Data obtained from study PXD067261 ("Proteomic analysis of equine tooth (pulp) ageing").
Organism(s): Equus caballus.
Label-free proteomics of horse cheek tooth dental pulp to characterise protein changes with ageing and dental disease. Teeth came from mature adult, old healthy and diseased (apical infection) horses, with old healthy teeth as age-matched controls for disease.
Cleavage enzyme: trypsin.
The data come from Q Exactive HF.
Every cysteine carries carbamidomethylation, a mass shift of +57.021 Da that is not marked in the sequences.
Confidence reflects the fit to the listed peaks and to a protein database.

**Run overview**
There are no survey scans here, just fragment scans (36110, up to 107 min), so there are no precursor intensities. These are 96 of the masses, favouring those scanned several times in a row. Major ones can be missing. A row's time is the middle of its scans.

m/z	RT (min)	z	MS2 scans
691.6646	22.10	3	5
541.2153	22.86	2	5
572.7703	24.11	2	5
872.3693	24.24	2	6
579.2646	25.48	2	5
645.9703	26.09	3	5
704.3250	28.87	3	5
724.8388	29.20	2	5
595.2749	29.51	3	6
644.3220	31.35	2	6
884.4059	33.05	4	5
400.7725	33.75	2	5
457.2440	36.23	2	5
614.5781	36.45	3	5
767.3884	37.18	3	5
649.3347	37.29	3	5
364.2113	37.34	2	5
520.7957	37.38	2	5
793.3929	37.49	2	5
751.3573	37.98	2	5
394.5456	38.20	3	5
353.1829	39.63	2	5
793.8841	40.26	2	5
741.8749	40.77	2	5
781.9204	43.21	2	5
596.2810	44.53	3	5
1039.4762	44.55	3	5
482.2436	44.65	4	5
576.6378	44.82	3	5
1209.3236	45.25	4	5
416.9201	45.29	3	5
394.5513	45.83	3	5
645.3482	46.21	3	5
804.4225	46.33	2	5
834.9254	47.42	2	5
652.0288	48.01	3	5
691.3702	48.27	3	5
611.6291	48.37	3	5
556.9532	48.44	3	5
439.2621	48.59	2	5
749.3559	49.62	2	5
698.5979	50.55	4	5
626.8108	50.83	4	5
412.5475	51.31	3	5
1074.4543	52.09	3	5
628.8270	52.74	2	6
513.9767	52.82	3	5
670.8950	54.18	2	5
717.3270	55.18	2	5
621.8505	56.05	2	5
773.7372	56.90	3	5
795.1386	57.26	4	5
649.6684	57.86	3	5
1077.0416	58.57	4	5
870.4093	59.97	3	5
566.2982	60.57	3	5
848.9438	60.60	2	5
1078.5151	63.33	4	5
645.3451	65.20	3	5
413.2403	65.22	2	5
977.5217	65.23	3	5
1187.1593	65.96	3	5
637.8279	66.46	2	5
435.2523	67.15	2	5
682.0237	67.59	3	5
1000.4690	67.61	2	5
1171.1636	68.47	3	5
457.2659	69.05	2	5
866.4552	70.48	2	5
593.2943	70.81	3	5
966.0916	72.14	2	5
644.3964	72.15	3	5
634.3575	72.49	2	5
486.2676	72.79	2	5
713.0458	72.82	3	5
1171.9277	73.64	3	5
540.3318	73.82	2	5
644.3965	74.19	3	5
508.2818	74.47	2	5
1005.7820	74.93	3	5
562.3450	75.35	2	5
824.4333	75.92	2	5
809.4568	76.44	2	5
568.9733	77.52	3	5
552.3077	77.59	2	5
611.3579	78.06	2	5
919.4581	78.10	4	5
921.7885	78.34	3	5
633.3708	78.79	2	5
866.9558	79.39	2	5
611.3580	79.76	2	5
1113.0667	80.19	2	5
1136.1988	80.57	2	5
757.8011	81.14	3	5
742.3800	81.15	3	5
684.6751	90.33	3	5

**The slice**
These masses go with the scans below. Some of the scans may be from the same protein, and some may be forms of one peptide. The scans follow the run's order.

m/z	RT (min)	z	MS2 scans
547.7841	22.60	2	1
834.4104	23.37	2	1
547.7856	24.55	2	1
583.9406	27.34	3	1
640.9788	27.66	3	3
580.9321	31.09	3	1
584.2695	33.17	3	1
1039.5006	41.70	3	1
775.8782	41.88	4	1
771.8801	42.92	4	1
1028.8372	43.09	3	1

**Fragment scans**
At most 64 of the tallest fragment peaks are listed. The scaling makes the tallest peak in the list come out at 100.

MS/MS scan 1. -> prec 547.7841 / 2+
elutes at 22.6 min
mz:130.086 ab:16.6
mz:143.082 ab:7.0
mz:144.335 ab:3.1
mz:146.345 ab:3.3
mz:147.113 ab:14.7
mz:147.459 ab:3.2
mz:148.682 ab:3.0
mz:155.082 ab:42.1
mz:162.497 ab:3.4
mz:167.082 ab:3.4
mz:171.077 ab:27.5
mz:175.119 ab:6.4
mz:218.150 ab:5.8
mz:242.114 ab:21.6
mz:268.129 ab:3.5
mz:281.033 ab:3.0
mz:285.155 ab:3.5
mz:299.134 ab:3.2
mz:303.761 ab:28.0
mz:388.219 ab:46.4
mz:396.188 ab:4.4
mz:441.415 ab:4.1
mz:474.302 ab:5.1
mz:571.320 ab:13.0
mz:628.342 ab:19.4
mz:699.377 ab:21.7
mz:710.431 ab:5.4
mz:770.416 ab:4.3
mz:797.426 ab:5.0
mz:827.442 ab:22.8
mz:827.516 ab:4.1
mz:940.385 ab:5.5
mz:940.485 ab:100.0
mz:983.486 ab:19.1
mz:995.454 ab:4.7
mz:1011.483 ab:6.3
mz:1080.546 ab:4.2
Matched peaks: 175.119 y1 +R, 571.320 y5, 628.342 y6 +G, 699.377 y7 +A, 770.416 y8 +A, 827.442 y9 +G, 940.485 y10 +P(+15.99), 155.082 b2 +GP, 268.129 b3 +P(+15.99), 396.188 b5 +GA, 143.082 int AA, 171.077 int P(+15.99)G, 242.114 int P(+15.99)GA
First choice: GPP(+15.99)GAAGP(+15.99)P(+15.99)GLR
Confidence in the match: likely
Source protein: Collagen type III alpha 1 chain (COL3A1, A0A9L0T3T3), if the peptide is right

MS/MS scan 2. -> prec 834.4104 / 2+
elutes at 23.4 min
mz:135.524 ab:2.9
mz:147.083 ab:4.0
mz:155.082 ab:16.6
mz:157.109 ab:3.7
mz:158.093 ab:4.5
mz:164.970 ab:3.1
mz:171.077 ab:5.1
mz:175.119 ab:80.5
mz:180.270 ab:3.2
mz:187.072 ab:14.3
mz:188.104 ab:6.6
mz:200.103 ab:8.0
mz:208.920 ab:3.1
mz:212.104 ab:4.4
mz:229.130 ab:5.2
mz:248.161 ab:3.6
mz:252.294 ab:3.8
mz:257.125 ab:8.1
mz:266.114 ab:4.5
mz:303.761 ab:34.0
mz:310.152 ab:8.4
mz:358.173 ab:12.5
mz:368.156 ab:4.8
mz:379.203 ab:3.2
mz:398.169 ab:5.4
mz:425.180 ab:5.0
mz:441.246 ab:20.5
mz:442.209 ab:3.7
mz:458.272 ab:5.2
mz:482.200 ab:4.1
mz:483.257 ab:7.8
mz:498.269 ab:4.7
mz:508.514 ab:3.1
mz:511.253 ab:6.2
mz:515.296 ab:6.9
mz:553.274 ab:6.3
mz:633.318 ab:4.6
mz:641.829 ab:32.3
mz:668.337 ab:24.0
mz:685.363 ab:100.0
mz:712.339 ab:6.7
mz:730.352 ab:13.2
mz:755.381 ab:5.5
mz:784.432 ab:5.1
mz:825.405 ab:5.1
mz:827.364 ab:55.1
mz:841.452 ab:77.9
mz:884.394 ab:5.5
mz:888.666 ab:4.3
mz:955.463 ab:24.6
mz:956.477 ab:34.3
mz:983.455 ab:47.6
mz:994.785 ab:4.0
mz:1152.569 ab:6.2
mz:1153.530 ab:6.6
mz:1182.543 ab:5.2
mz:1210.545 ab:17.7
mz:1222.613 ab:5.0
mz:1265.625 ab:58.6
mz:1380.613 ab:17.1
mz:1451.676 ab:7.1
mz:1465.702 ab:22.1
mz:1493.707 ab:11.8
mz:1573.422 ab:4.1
Matched peaks: 175.119 y1 +R, 458.272 y4 +P(+15.99)GI, 515.296 y5 +G, 685.363 y7 +P(+15.99)G, 784.432 y8 +V, 841.452 y9 +G, 956.477 y10 +D, 641.829 y13++ +P(+15.99)GR, 200.103 b3 +GAA, 257.125 b4 +G, 712.339 b8, 827.364 b9 +D, 884.394 b10 +G, 983.455 b11 +V, 1153.530 b13 +P(+15.99)G, 1210.545 b14 +G, 1380.613 b16 +P(+15.99)G, 1493.707 b17 +I, 157.109 y1-H2O, 158.093 y1-NH3, 441.246 y4-NH3, 498.269 y5-NH3, 668.337 y7-NH3, 1152.569 y12-NH3, 1265.625 y13-NH3, 633.318 y13-NH3++, 1451.676 y15-NH3, 368.156 b5-H2O, 229.130 a4, 955.463 a11, 1182.543 a14, 1465.702 a17, 825.405 precursor-H2O++, 171.077 int P(+15.99)G, 187.072 int GE, 398.169 int P(+15.99)GGP(+15.99)G, 511.253 int P(+15.99)GGP(+15.99)GI
First choice: GAAGEP(+15.99)GRDGVP(+15.99)GGP(+15.99)GIR
Confidence in the match: likely
Source protein: Collagen type III alpha 1 chain (COL3A1, A0A9L0T3T3), if the peptide is right

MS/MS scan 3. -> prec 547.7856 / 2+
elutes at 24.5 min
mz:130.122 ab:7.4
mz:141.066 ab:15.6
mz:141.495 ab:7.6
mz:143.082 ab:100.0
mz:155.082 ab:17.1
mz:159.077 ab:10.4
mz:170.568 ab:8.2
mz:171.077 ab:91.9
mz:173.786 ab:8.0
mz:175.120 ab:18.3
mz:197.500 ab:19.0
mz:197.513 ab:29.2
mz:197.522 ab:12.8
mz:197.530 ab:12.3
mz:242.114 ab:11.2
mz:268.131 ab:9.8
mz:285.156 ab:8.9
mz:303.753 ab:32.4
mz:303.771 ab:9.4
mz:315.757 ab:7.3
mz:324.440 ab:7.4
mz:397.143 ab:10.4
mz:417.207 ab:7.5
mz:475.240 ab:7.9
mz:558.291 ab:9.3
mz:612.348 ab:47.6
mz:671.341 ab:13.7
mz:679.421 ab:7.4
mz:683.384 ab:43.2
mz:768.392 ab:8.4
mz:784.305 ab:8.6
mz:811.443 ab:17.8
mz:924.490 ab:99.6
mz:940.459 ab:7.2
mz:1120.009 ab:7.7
Matched peaks: 175.120 y1 +R, 612.348 y6, 683.384 y7 +A, 811.443 y9 +GA, 924.490 y10 +P(+15.99), 171.077 b2 +GP(+15.99), 143.082 a2, 155.082 int GP, 242.114 int P(+15.99)GA, 268.131 int GPP(+15.99)
First choice: GP(+15.99)P(+15.99)GAAGPP(+15.99)GLR
Confidence in the match: long shot
Source protein: Collagen type III alpha 1 chain (COL3A1, A0A9L0T3T3), if the peptide is right

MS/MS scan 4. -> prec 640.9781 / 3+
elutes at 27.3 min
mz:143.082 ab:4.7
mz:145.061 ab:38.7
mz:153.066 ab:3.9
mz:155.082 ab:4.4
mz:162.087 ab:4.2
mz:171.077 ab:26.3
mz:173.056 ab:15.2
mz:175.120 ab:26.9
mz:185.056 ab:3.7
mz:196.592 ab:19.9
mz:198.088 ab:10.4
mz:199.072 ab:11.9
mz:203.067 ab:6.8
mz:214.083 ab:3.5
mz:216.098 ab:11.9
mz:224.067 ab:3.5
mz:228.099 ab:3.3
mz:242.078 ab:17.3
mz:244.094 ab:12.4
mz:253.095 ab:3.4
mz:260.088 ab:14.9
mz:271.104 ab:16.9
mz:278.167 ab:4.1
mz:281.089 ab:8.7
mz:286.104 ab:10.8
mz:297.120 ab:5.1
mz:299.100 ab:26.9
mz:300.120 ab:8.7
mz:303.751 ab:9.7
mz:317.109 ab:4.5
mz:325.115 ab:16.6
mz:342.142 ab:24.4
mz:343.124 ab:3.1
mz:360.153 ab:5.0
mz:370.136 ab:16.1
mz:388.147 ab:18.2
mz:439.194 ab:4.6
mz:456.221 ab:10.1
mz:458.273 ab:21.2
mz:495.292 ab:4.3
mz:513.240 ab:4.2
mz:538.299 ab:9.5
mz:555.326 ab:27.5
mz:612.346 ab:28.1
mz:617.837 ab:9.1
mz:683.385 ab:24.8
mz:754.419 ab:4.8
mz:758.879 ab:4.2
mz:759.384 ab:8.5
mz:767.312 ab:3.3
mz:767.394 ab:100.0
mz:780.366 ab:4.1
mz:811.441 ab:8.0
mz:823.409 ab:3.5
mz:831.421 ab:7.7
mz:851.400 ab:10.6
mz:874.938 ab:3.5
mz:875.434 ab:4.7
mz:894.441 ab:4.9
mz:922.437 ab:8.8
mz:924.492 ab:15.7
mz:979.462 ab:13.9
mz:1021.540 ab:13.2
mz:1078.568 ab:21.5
Matched peaks: 175.120 y1 +R, 458.273 y4 +P(+15.99)GL, 555.326 y5 +P, 278.167 y5++, 612.346 y6 +G, 683.385 y7 +A, 754.419 y8 +A, 811.441 y9 +G, 924.492 y10 +P(+15.99), 1021.540 y11 +P, 1078.568 y12 +G, 617.837 y13++ +R, 767.394 y16++ +P(+15.99)GE, 831.421 y18++ +GA, 874.938 y19++ +S, 173.056 b2 +GD, 260.088 b3 +S, 317.109 b4 +G, 388.147 b5 +A, 538.299 y5-NH3, 758.879 y16-NH3++, 242.078 b3-H2O, 299.100 b4-H2O, 370.136 b5-H2O, 145.061 a2, 360.153 a5, 143.082 int AA, 155.082 int GP, 171.077 int P(+15.99)G, 185.056 int DS-H2O, 198.088 int SGA-H2O, 203.067 int DS, 216.098 int SGA, 300.120 int P(+15.99)GE, 456.221 int P(+15.99)GER, 513.240 int P(+15.99)GERG, 875.434 y19++ isotope
First choice: GDSGAP(+15.99)GERGPP(+15.99)GAAGPP(+15.99)GLR
Confidence in the match: likely
Source protein: Collagen type III alpha 1 chain (COL3A1, A0A9L0T3T3), if the peptide is right

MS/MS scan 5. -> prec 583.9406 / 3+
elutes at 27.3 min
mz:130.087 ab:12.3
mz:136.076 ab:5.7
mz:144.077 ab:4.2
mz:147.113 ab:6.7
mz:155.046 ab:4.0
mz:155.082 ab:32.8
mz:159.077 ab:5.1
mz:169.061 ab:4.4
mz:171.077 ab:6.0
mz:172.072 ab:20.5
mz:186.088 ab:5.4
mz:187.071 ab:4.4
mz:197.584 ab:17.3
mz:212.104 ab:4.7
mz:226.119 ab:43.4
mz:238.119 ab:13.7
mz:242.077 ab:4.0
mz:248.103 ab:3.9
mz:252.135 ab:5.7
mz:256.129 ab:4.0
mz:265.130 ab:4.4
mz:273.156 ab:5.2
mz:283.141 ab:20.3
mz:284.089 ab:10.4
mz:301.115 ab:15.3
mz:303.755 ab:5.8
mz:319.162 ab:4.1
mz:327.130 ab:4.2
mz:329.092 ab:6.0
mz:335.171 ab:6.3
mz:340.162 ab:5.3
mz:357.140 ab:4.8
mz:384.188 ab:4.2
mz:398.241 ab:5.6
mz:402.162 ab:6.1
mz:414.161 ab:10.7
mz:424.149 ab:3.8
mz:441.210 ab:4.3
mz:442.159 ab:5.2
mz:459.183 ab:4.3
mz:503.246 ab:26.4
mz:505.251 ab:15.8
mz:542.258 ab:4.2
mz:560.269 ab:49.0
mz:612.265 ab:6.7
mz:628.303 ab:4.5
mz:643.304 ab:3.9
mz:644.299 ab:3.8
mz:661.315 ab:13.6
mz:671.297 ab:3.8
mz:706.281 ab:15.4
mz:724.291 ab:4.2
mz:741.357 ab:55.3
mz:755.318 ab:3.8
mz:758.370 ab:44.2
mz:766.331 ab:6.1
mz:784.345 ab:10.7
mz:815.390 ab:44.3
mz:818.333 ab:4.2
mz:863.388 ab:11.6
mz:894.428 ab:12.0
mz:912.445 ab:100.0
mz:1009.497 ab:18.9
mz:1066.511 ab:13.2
Matched peaks: 147.113 y1 +K, 319.162 y3 +GD, 503.246 y5 +PS, 560.269 y6 +G, 661.315 y7 +T, 758.370 y8 +P, 815.390 y9 +G, 912.445 y10 +P, 1009.497 y11 +P, 505.251 y11++, 1066.511 y12 +G, 172.072 b2 +NG, 301.115 b3 +E, 402.162 b4 +T, 459.183 b5 +G, 130.087 y1-NH3, 542.258 y6-H2O, 643.304 y7-H2O, 894.428 y10-H2O, 155.046 b2-NH3, 284.089 b3-NH3, 442.159 b5-NH3, 724.291 b8-NH3, 144.077 a2, 155.082 int GP, 159.077 int TG, 169.061 int GE-H2O, 186.088 int QG, 187.071 int GE, 226.119 int PQ, 238.119 int TGP-H2O, 252.135 int GPP, 256.129 int TGP, 283.141 int GPQ, 340.162 int GPQG, 357.140 int PSGD, 384.188 int TGPQ
First choice: NGETGPQGPPGPTGPSGDK
Confidence in the match: near certain
Source protein: Collagen type III alpha 1 chain (COL3A1, A0A9L0T3T3)

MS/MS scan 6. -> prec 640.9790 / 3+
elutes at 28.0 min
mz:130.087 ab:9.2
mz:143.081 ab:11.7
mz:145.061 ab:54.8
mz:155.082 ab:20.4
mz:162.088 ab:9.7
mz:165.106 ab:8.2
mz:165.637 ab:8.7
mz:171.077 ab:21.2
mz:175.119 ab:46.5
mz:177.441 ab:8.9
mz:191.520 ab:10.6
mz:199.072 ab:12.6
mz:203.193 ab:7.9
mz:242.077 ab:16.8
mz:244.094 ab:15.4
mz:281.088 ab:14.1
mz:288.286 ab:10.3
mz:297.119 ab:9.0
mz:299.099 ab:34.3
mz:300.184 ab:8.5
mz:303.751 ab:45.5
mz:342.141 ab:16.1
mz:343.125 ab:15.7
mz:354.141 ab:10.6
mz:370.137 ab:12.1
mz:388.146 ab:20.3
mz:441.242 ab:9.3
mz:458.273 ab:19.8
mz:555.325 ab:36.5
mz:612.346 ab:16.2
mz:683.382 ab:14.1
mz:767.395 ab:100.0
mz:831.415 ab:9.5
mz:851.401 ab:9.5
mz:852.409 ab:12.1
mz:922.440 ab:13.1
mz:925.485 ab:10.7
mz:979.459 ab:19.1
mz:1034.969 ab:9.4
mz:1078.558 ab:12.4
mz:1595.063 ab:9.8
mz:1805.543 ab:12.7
Matched peaks: 175.119 y1 +R, 458.273 y4 +P(+15.99)GL, 555.325 y5 +P, 612.346 y6 +G, 683.382 y7 +A, 1078.558 y12, 767.395 y16++, 831.415 y18++ +GA, 388.146 b5, 441.242 y4-NH3, 242.077 b3-H2O, 299.099 b4-H2O, 370.137 b5-H2O, 145.061 a2, 143.081 int AA, 155.082 int GP, 171.077 int P(+15.99)G
First choice: GDSGAP(+15.99)GERGPP(+15.99)GAAGPP(+15.99)GLR
Confidence in the match: long shot
Source protein: Collagen type III alpha 1 chain (COL3A1, A0A9L0T3T3), if the peptide is right

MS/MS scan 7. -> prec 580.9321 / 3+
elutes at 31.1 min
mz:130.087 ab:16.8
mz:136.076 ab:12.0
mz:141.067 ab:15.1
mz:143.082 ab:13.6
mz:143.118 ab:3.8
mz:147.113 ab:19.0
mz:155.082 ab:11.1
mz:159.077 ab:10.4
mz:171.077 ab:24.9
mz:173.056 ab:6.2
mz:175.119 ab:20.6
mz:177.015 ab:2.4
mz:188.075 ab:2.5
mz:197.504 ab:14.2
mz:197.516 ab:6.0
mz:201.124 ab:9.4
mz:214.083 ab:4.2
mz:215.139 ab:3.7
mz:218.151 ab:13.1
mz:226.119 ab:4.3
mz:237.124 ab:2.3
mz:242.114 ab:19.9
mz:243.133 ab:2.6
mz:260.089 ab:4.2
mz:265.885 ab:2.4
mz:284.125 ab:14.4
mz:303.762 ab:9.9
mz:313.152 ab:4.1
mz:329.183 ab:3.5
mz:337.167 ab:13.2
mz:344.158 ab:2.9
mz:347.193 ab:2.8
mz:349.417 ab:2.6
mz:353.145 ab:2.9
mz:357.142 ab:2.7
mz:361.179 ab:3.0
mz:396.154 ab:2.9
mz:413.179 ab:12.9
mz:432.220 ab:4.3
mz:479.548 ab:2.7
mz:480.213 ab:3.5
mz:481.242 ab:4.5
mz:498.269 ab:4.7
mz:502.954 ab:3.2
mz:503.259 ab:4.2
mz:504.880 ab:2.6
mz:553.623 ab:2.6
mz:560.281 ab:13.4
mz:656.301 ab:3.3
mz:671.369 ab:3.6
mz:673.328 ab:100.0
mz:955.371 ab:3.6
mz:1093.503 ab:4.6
Matched peaks: 175.119 y1 +R, 361.179 y3 +GE, 432.220 y4 +A, 503.259 y5 +A, 560.281 y6 +G, 673.328 y7 +P(+15.99), 337.167 y7++, 173.056 b2 +DG, 260.089 b3 +S, 357.142 b4 +P, 955.371 b11, 344.158 y3-NH3, 656.301 y7-NH3, 396.154 b5-H2O, 242.114 int GSP, 284.125 int PGE, 313.152 int P(+15.99)GAA, 413.179 int P(+15.99)GANG
First choice: DGSPGEP(+15.99)GANGLP(+15.99)GAAGER
Confidence in the match: toss-up
Next best: DGSP(+15.99)GEPGANGLP(+15.99)GAAGER [long shot]
These differ only in where the modification sits.
Source protein: Collagen type III alpha 1 chain (COL3A1, A0A9L0T3T3), if the peptide is right

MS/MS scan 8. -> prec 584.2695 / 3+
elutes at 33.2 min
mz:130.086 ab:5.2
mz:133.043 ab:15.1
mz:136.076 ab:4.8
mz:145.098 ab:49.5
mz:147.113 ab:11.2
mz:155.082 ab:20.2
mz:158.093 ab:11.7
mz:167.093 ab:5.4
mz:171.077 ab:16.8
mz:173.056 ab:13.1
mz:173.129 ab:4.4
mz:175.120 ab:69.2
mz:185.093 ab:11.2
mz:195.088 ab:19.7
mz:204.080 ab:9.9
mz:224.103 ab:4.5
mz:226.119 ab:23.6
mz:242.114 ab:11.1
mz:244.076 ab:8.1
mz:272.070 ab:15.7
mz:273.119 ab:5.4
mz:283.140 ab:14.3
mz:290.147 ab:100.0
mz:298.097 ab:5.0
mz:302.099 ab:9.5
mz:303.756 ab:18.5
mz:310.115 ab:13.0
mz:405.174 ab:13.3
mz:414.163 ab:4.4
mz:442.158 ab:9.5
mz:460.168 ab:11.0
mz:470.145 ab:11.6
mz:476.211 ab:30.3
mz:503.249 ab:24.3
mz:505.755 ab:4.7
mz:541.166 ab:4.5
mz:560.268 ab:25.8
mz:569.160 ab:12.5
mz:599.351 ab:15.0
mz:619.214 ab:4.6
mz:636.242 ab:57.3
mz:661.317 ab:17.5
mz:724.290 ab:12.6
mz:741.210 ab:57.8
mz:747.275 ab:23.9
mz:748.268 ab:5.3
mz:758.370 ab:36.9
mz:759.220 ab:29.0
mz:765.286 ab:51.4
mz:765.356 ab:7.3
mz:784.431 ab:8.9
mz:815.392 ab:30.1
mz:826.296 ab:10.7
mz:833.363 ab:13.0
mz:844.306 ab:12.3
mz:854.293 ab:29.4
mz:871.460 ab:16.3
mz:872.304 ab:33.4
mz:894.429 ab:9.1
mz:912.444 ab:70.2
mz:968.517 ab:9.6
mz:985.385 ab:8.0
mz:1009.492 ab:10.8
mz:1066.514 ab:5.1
Compared with scan 5, the neutral mass is about 0.99 Da heavier. The peaks in common include that scan's y5, y6, y7, y8, y9, y10, y11 and y12. Shifted by that mass: scan 5's b2 to 173.056, b3 to 302.099, b5 to 460.168.
Matched peaks: 147.113 y1 +K, 503.249 y5, 560.268 y6 +G, 661.317 y7 +T, 758.370 y8 +P, 815.392 y9 +G, 912.444 y10 +P, 1009.492 y11 +P, 1066.514 y12 +G, 173.056 b2 +N(+0.98)G, 302.099 b3 +E, 460.168 b5 +TG, 130.086 y1-NH3, 195.088 y4-NH3++, 894.429 y10-H2O, 442.158 b5-H2O, 724.290 b8-H2O, 224.103 int GPS-H2O, 242.114 int GPS, 283.140 int GPQ
First choice: N(+0.98)GETGPQGPPGPTGPSGDK
Confidence in the match: very likely
Source protein: Collagen type III alpha 1 chain (COL3A1, A0A9L0T3T3)

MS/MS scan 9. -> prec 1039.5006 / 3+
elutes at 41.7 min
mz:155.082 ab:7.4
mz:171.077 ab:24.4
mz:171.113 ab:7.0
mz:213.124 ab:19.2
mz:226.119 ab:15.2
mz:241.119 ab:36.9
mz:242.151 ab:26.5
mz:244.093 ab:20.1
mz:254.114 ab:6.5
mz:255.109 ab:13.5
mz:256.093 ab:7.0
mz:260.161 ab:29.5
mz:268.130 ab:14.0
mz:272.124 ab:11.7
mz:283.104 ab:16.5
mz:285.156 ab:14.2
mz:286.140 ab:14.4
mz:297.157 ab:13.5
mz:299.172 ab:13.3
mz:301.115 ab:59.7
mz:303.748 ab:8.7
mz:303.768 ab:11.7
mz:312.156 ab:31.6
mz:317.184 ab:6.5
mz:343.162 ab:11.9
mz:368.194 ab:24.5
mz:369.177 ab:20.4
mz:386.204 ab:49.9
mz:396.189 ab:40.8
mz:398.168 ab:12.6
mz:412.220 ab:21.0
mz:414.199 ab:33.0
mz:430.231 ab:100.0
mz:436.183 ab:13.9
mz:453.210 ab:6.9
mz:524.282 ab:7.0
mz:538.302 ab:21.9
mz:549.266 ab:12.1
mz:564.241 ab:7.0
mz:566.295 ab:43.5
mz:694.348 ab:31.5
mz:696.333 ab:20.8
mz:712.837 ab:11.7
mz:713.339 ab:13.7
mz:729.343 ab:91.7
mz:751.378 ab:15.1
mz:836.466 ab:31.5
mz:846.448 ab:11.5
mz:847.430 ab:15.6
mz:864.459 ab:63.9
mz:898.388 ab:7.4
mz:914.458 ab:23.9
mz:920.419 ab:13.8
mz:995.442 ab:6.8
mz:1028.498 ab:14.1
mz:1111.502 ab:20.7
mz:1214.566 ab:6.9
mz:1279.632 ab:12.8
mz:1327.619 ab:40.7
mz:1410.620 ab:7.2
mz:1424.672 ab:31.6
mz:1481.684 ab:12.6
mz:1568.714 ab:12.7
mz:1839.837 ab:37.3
Matched peaks: 260.161 y2 +P(+15.99)K, 317.184 y3 +G, 430.231 y4 +P(+15.99), 729.343 y7 +P(+15.99)GE, 914.458 y9 +GK, 1028.498 y10 +N, 1214.566 y12 +GE, 1327.619 y13 +P(+15.99), 1424.672 y14 +P, 712.837 y14++, 1481.684 y15 +G, 1568.714 y16 +S, 1839.837 y19 +P(+15.99)GT, 920.419 y19++, 244.093 b3 +GDA, 301.115 b4 +G, 414.199 b5 +L, 242.151 y2-H2O, 299.172 y3-H2O, 412.220 y4-H2O, 283.104 b4-H2O, 396.189 b5-H2O, 386.204 a5, 155.082 int GP, 171.077 int P(+15.99)G, 171.113 int GL, 226.119 int PQ, 254.114 int P(+15.99)GT-H2O, 268.130 int P(+15.99)GP, 272.124 int P(+15.99)GT, 343.162 int TSGP, 453.210 int P(+15.99)GPQG, 524.282 int PQGLQ, 566.295 int P(+15.99)GPQGL, 713.339 y14++ isotope
First choice: GDAGLP(+15.99)GPQGLQGLP(+15.99)GTSGPP(+15.99)GENGKP(+15.99)GEP(+15.99)GP(+15.99)K
Confidence in the match: toss-up
Source protein: Collagen type III alpha 1 chain (COL3A1, A0A9L0T3T3), if the peptide is right

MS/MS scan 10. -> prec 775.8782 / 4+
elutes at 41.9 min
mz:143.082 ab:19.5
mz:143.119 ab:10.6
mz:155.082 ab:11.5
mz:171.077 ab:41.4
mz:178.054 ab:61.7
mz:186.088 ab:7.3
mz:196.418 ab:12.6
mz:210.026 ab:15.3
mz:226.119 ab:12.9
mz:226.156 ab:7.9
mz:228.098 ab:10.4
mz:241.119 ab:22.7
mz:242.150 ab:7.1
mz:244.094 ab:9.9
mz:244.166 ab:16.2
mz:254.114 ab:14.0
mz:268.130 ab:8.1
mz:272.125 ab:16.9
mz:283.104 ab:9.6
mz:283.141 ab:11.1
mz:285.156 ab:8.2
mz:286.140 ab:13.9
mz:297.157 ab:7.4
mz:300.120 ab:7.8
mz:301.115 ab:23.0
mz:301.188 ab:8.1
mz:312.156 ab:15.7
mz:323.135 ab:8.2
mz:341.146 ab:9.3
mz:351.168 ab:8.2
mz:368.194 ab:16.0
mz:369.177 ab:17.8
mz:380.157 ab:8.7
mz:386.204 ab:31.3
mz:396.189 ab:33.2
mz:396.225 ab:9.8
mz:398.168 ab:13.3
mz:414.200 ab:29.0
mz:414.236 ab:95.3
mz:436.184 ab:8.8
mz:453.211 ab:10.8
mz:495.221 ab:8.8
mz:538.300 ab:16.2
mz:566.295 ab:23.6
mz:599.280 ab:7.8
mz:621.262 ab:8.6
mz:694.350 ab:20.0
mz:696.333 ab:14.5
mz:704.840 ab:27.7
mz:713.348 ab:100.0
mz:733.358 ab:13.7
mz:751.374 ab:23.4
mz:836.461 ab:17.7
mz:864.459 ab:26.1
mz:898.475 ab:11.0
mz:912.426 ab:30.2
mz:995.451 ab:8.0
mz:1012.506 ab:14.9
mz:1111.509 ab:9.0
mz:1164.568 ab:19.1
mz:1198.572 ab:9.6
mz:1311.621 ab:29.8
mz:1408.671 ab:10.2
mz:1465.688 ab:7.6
Matched peaks: 244.166 y2 +PK, 301.188 y3 +G, 414.236 y4 +P(+15.99), 713.348 y7 +P(+15.99)GE, 1012.506 y10 +NGK, 1198.572 y12 +GE, 1311.621 y13 +P(+15.99), 1408.671 y14 +P, 704.840 y14++, 1465.688 y15 +G, 733.358 y15++, 912.426 y19++, 244.094 b3 +GDA, 301.115 b4 +G, 414.200 b5 +L, 1164.568 b13, 226.156 y2-H2O, 396.225 y4-H2O, 283.104 b4-H2O, 396.189 b5-H2O, 386.204 a5, 143.082 int P(+15.99)G-CO, 155.082 int GP, 171.077 int P(+15.99)G, 186.088 int QG, 226.119 int PQ, 242.150 int LQ, 254.114 int P(+15.99)GT-H2O, 268.130 int P(+15.99)GP, 272.125 int P(+15.99)GT, 283.141 int GPQ, 300.120 int P(+15.99)GE, 453.211 int P(+15.99)GPQG, 566.295 int P(+15.99)GPQGL, 599.280 int P(+15.99)GENGK
First choice: GDAGLP(+15.99)GPQGLQGLP(+15.99)GTSGPP(+15.99)GENGKP(+15.99)GEP(+15.99)GPK
Confidence in the match: long shot
Source protein: Collagen type III alpha 1 chain (COL3A1, A0A9L0T3T3), if the peptide is right

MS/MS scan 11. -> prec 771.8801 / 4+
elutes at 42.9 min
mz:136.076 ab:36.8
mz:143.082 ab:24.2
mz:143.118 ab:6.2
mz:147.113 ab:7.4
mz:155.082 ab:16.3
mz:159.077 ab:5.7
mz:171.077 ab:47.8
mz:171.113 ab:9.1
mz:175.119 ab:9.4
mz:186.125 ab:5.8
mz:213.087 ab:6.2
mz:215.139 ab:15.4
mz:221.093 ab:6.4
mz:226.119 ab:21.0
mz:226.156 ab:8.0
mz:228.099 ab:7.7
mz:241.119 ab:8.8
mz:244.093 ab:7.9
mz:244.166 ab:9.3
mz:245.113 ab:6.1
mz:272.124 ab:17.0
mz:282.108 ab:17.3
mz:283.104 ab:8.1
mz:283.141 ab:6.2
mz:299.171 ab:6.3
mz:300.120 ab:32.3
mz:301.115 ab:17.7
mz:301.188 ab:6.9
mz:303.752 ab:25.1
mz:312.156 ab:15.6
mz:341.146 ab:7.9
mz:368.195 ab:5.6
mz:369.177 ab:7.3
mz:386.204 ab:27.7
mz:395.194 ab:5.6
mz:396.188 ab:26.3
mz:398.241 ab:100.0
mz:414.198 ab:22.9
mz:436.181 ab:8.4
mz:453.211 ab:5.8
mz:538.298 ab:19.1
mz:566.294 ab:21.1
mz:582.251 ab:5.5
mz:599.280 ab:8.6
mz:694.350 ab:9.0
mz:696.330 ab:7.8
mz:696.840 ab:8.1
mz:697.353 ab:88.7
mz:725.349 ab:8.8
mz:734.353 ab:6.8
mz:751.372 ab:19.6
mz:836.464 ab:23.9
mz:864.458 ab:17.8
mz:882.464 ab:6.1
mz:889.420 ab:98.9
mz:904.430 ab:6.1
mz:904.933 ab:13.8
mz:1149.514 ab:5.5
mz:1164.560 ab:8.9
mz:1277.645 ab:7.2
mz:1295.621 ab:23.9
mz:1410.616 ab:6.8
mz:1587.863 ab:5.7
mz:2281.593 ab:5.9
Matched peaks: 147.113 y1 +K, 244.166 y2 +P, 301.188 y3 +G, 398.241 y4 +P, 697.353 y7 +P(+15.99)GE, 882.464 y9 +GK, 1295.621 y13, 696.840 y14++ +P, 725.349 y15++ +G, 904.430 y19++, 244.093 b3 +GDA, 301.115 b4 +G, 414.198 b5 +L, 1164.560 b13, 1277.645 b14 +L, 226.156 y2-H2O, 566.294 y6-H2O, 864.458 y9-H2O, 283.104 b4-H2O, 396.188 b5-H2O, 386.204 a5, 272.124 int P(+15.99)GT, 282.108 int P(+15.99)GE-H2O, 283.141 int GPQ, 299.171 int QGL, 300.120 int P(+15.99)GE, 341.146 int GEPG, 453.211 int P(+15.99)GPQG, 599.280 int P(+15.99)GENGK
First choice: GDAGLP(+15.99)GPQGLQGLP(+15.99)GTSGPP(+15.99)GENGKP(+15.99)GEPGPK
Confidence in the match: long shot
Source protein: Collagen type III alpha 1 chain (COL3A1, A0A9L0T3T3), if the peptide is right

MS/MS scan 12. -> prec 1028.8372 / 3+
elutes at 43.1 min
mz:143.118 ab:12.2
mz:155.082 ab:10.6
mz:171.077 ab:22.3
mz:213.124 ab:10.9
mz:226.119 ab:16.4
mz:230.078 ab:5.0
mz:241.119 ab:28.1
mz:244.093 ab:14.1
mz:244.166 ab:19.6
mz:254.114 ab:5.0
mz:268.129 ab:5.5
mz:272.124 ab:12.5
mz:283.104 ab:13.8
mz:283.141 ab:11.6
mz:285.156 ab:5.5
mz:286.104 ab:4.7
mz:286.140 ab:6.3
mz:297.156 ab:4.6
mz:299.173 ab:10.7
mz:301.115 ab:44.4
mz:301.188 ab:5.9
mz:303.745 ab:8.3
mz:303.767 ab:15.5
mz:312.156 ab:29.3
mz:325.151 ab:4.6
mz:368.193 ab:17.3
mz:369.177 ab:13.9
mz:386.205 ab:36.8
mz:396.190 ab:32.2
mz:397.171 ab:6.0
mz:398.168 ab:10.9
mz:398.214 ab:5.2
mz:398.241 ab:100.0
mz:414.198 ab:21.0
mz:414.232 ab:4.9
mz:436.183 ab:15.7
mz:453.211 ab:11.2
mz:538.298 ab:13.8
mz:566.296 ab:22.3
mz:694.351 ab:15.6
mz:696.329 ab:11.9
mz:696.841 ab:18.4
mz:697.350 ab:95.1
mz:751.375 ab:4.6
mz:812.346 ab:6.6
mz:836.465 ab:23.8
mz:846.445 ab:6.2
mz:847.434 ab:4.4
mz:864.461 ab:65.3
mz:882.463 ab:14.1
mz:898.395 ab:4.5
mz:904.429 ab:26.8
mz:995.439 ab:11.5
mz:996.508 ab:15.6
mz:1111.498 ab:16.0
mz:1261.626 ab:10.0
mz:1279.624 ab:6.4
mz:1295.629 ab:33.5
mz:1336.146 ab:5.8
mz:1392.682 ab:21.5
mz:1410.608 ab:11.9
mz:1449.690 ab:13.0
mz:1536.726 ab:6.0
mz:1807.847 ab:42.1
Matched peaks: 244.166 y2 +PK, 301.188 y3 +G, 398.241 y4 +P, 697.350 y7 +P(+15.99)GE, 882.463 y9 +GK, 996.508 y10 +N, 1295.629 y13 +P(+15.99)GE, 1392.682 y14 +P, 696.841 y14++, 1449.690 y15 +G, 1536.726 y16 +S, 1807.847 y19 +P(+15.99)GT, 904.429 y19++, 1336.146 y28++, 244.093 b3 +GDA, 301.115 b4 +G, 414.198 b5 +L, 1279.624 b28++, 566.296 y6-H2O, 864.461 y9-H2O, 283.104 b4-H2O, 396.190 b5-H2O, 386.205 a5, 155.082 int GP, 171.077 int P(+15.99)G, 226.119 int PQ, 254.114 int P(+15.99)GT-H2O, 268.129 int P(+15.99)GP, 272.124 int P(+15.99)GT, 283.141 int GPQ, 299.173 int QGL, 325.151 int GPP(+15.99)G, 397.171 int PP(+15.99)GE, 453.211 int P(+15.99)GPQG
First choice: GDAGLP(+15.99)GPQGLQGLP(+15.99)GTSGPP(+15.99)GENGKP(+15.99)GEPGPK
Confidence in the match: long shot
Source protein: Collagen type III alpha 1 chain (COL3A1, A0A9L0T3T3), if the peptide is right

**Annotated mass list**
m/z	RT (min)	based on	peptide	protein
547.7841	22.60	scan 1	GPP(+15.99)GAAGP(+15.99)P(+15.99)GLR (uncertain)	COL3A1, if the peptide is right
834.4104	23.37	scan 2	GAAGEP(+15.99)GRDGVP(+15.99)GGP(+15.99)GIR (uncertain)	COL3A1, if the peptide is right
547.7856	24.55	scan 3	GP(+15.99)P(+15.99)GAAGPP(+15.99)GLR (only a guess)	COL3A1, if the peptide is right
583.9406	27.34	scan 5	NGETGPQGPPGPTGPSGDK	COL3A1
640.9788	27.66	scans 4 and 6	GDSGAP(+15.99)GERGPP(+15.99)GAAGPP(+15.99)GLR (uncertain)	COL3A1, if the peptide is right
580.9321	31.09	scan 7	DGSPGEP(+15.99)GANGLP(+15.99)GAAGER (uncertain)	COL3A1, if the peptide is right
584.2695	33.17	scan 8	N(+0.98)GETGPQGPPGPTGPSGDK	COL3A1
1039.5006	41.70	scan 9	GDAGLP(+15.99)GPQGLQGLP(+15.99)GTSGPP(+15.99)GENGKP(+15.99)GEP(+15.99)GP(+15.99)K (uncertain)	COL3A1, if the peptide is right
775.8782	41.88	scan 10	GDAGLP(+15.99)GPQGLQGLP(+15.99)GTSGPP(+15.99)GENGKP(+15.99)GEP(+15.99)GPK (only a guess)	COL3A1, if the peptide is right
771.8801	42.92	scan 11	GDAGLP(+15.99)GPQGLQGLP(+15.99)GTSGPP(+15.99)GENGKP(+15.99)GEPGPK (only a guess)	COL3A1, if the peptide is right
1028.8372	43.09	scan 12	GDAGLP(+15.99)GPQGLQGLP(+15.99)GTSGPP(+15.99)GENGKP(+15.99)GEPGPK (only a guess)	COL3A1, if the peptide is right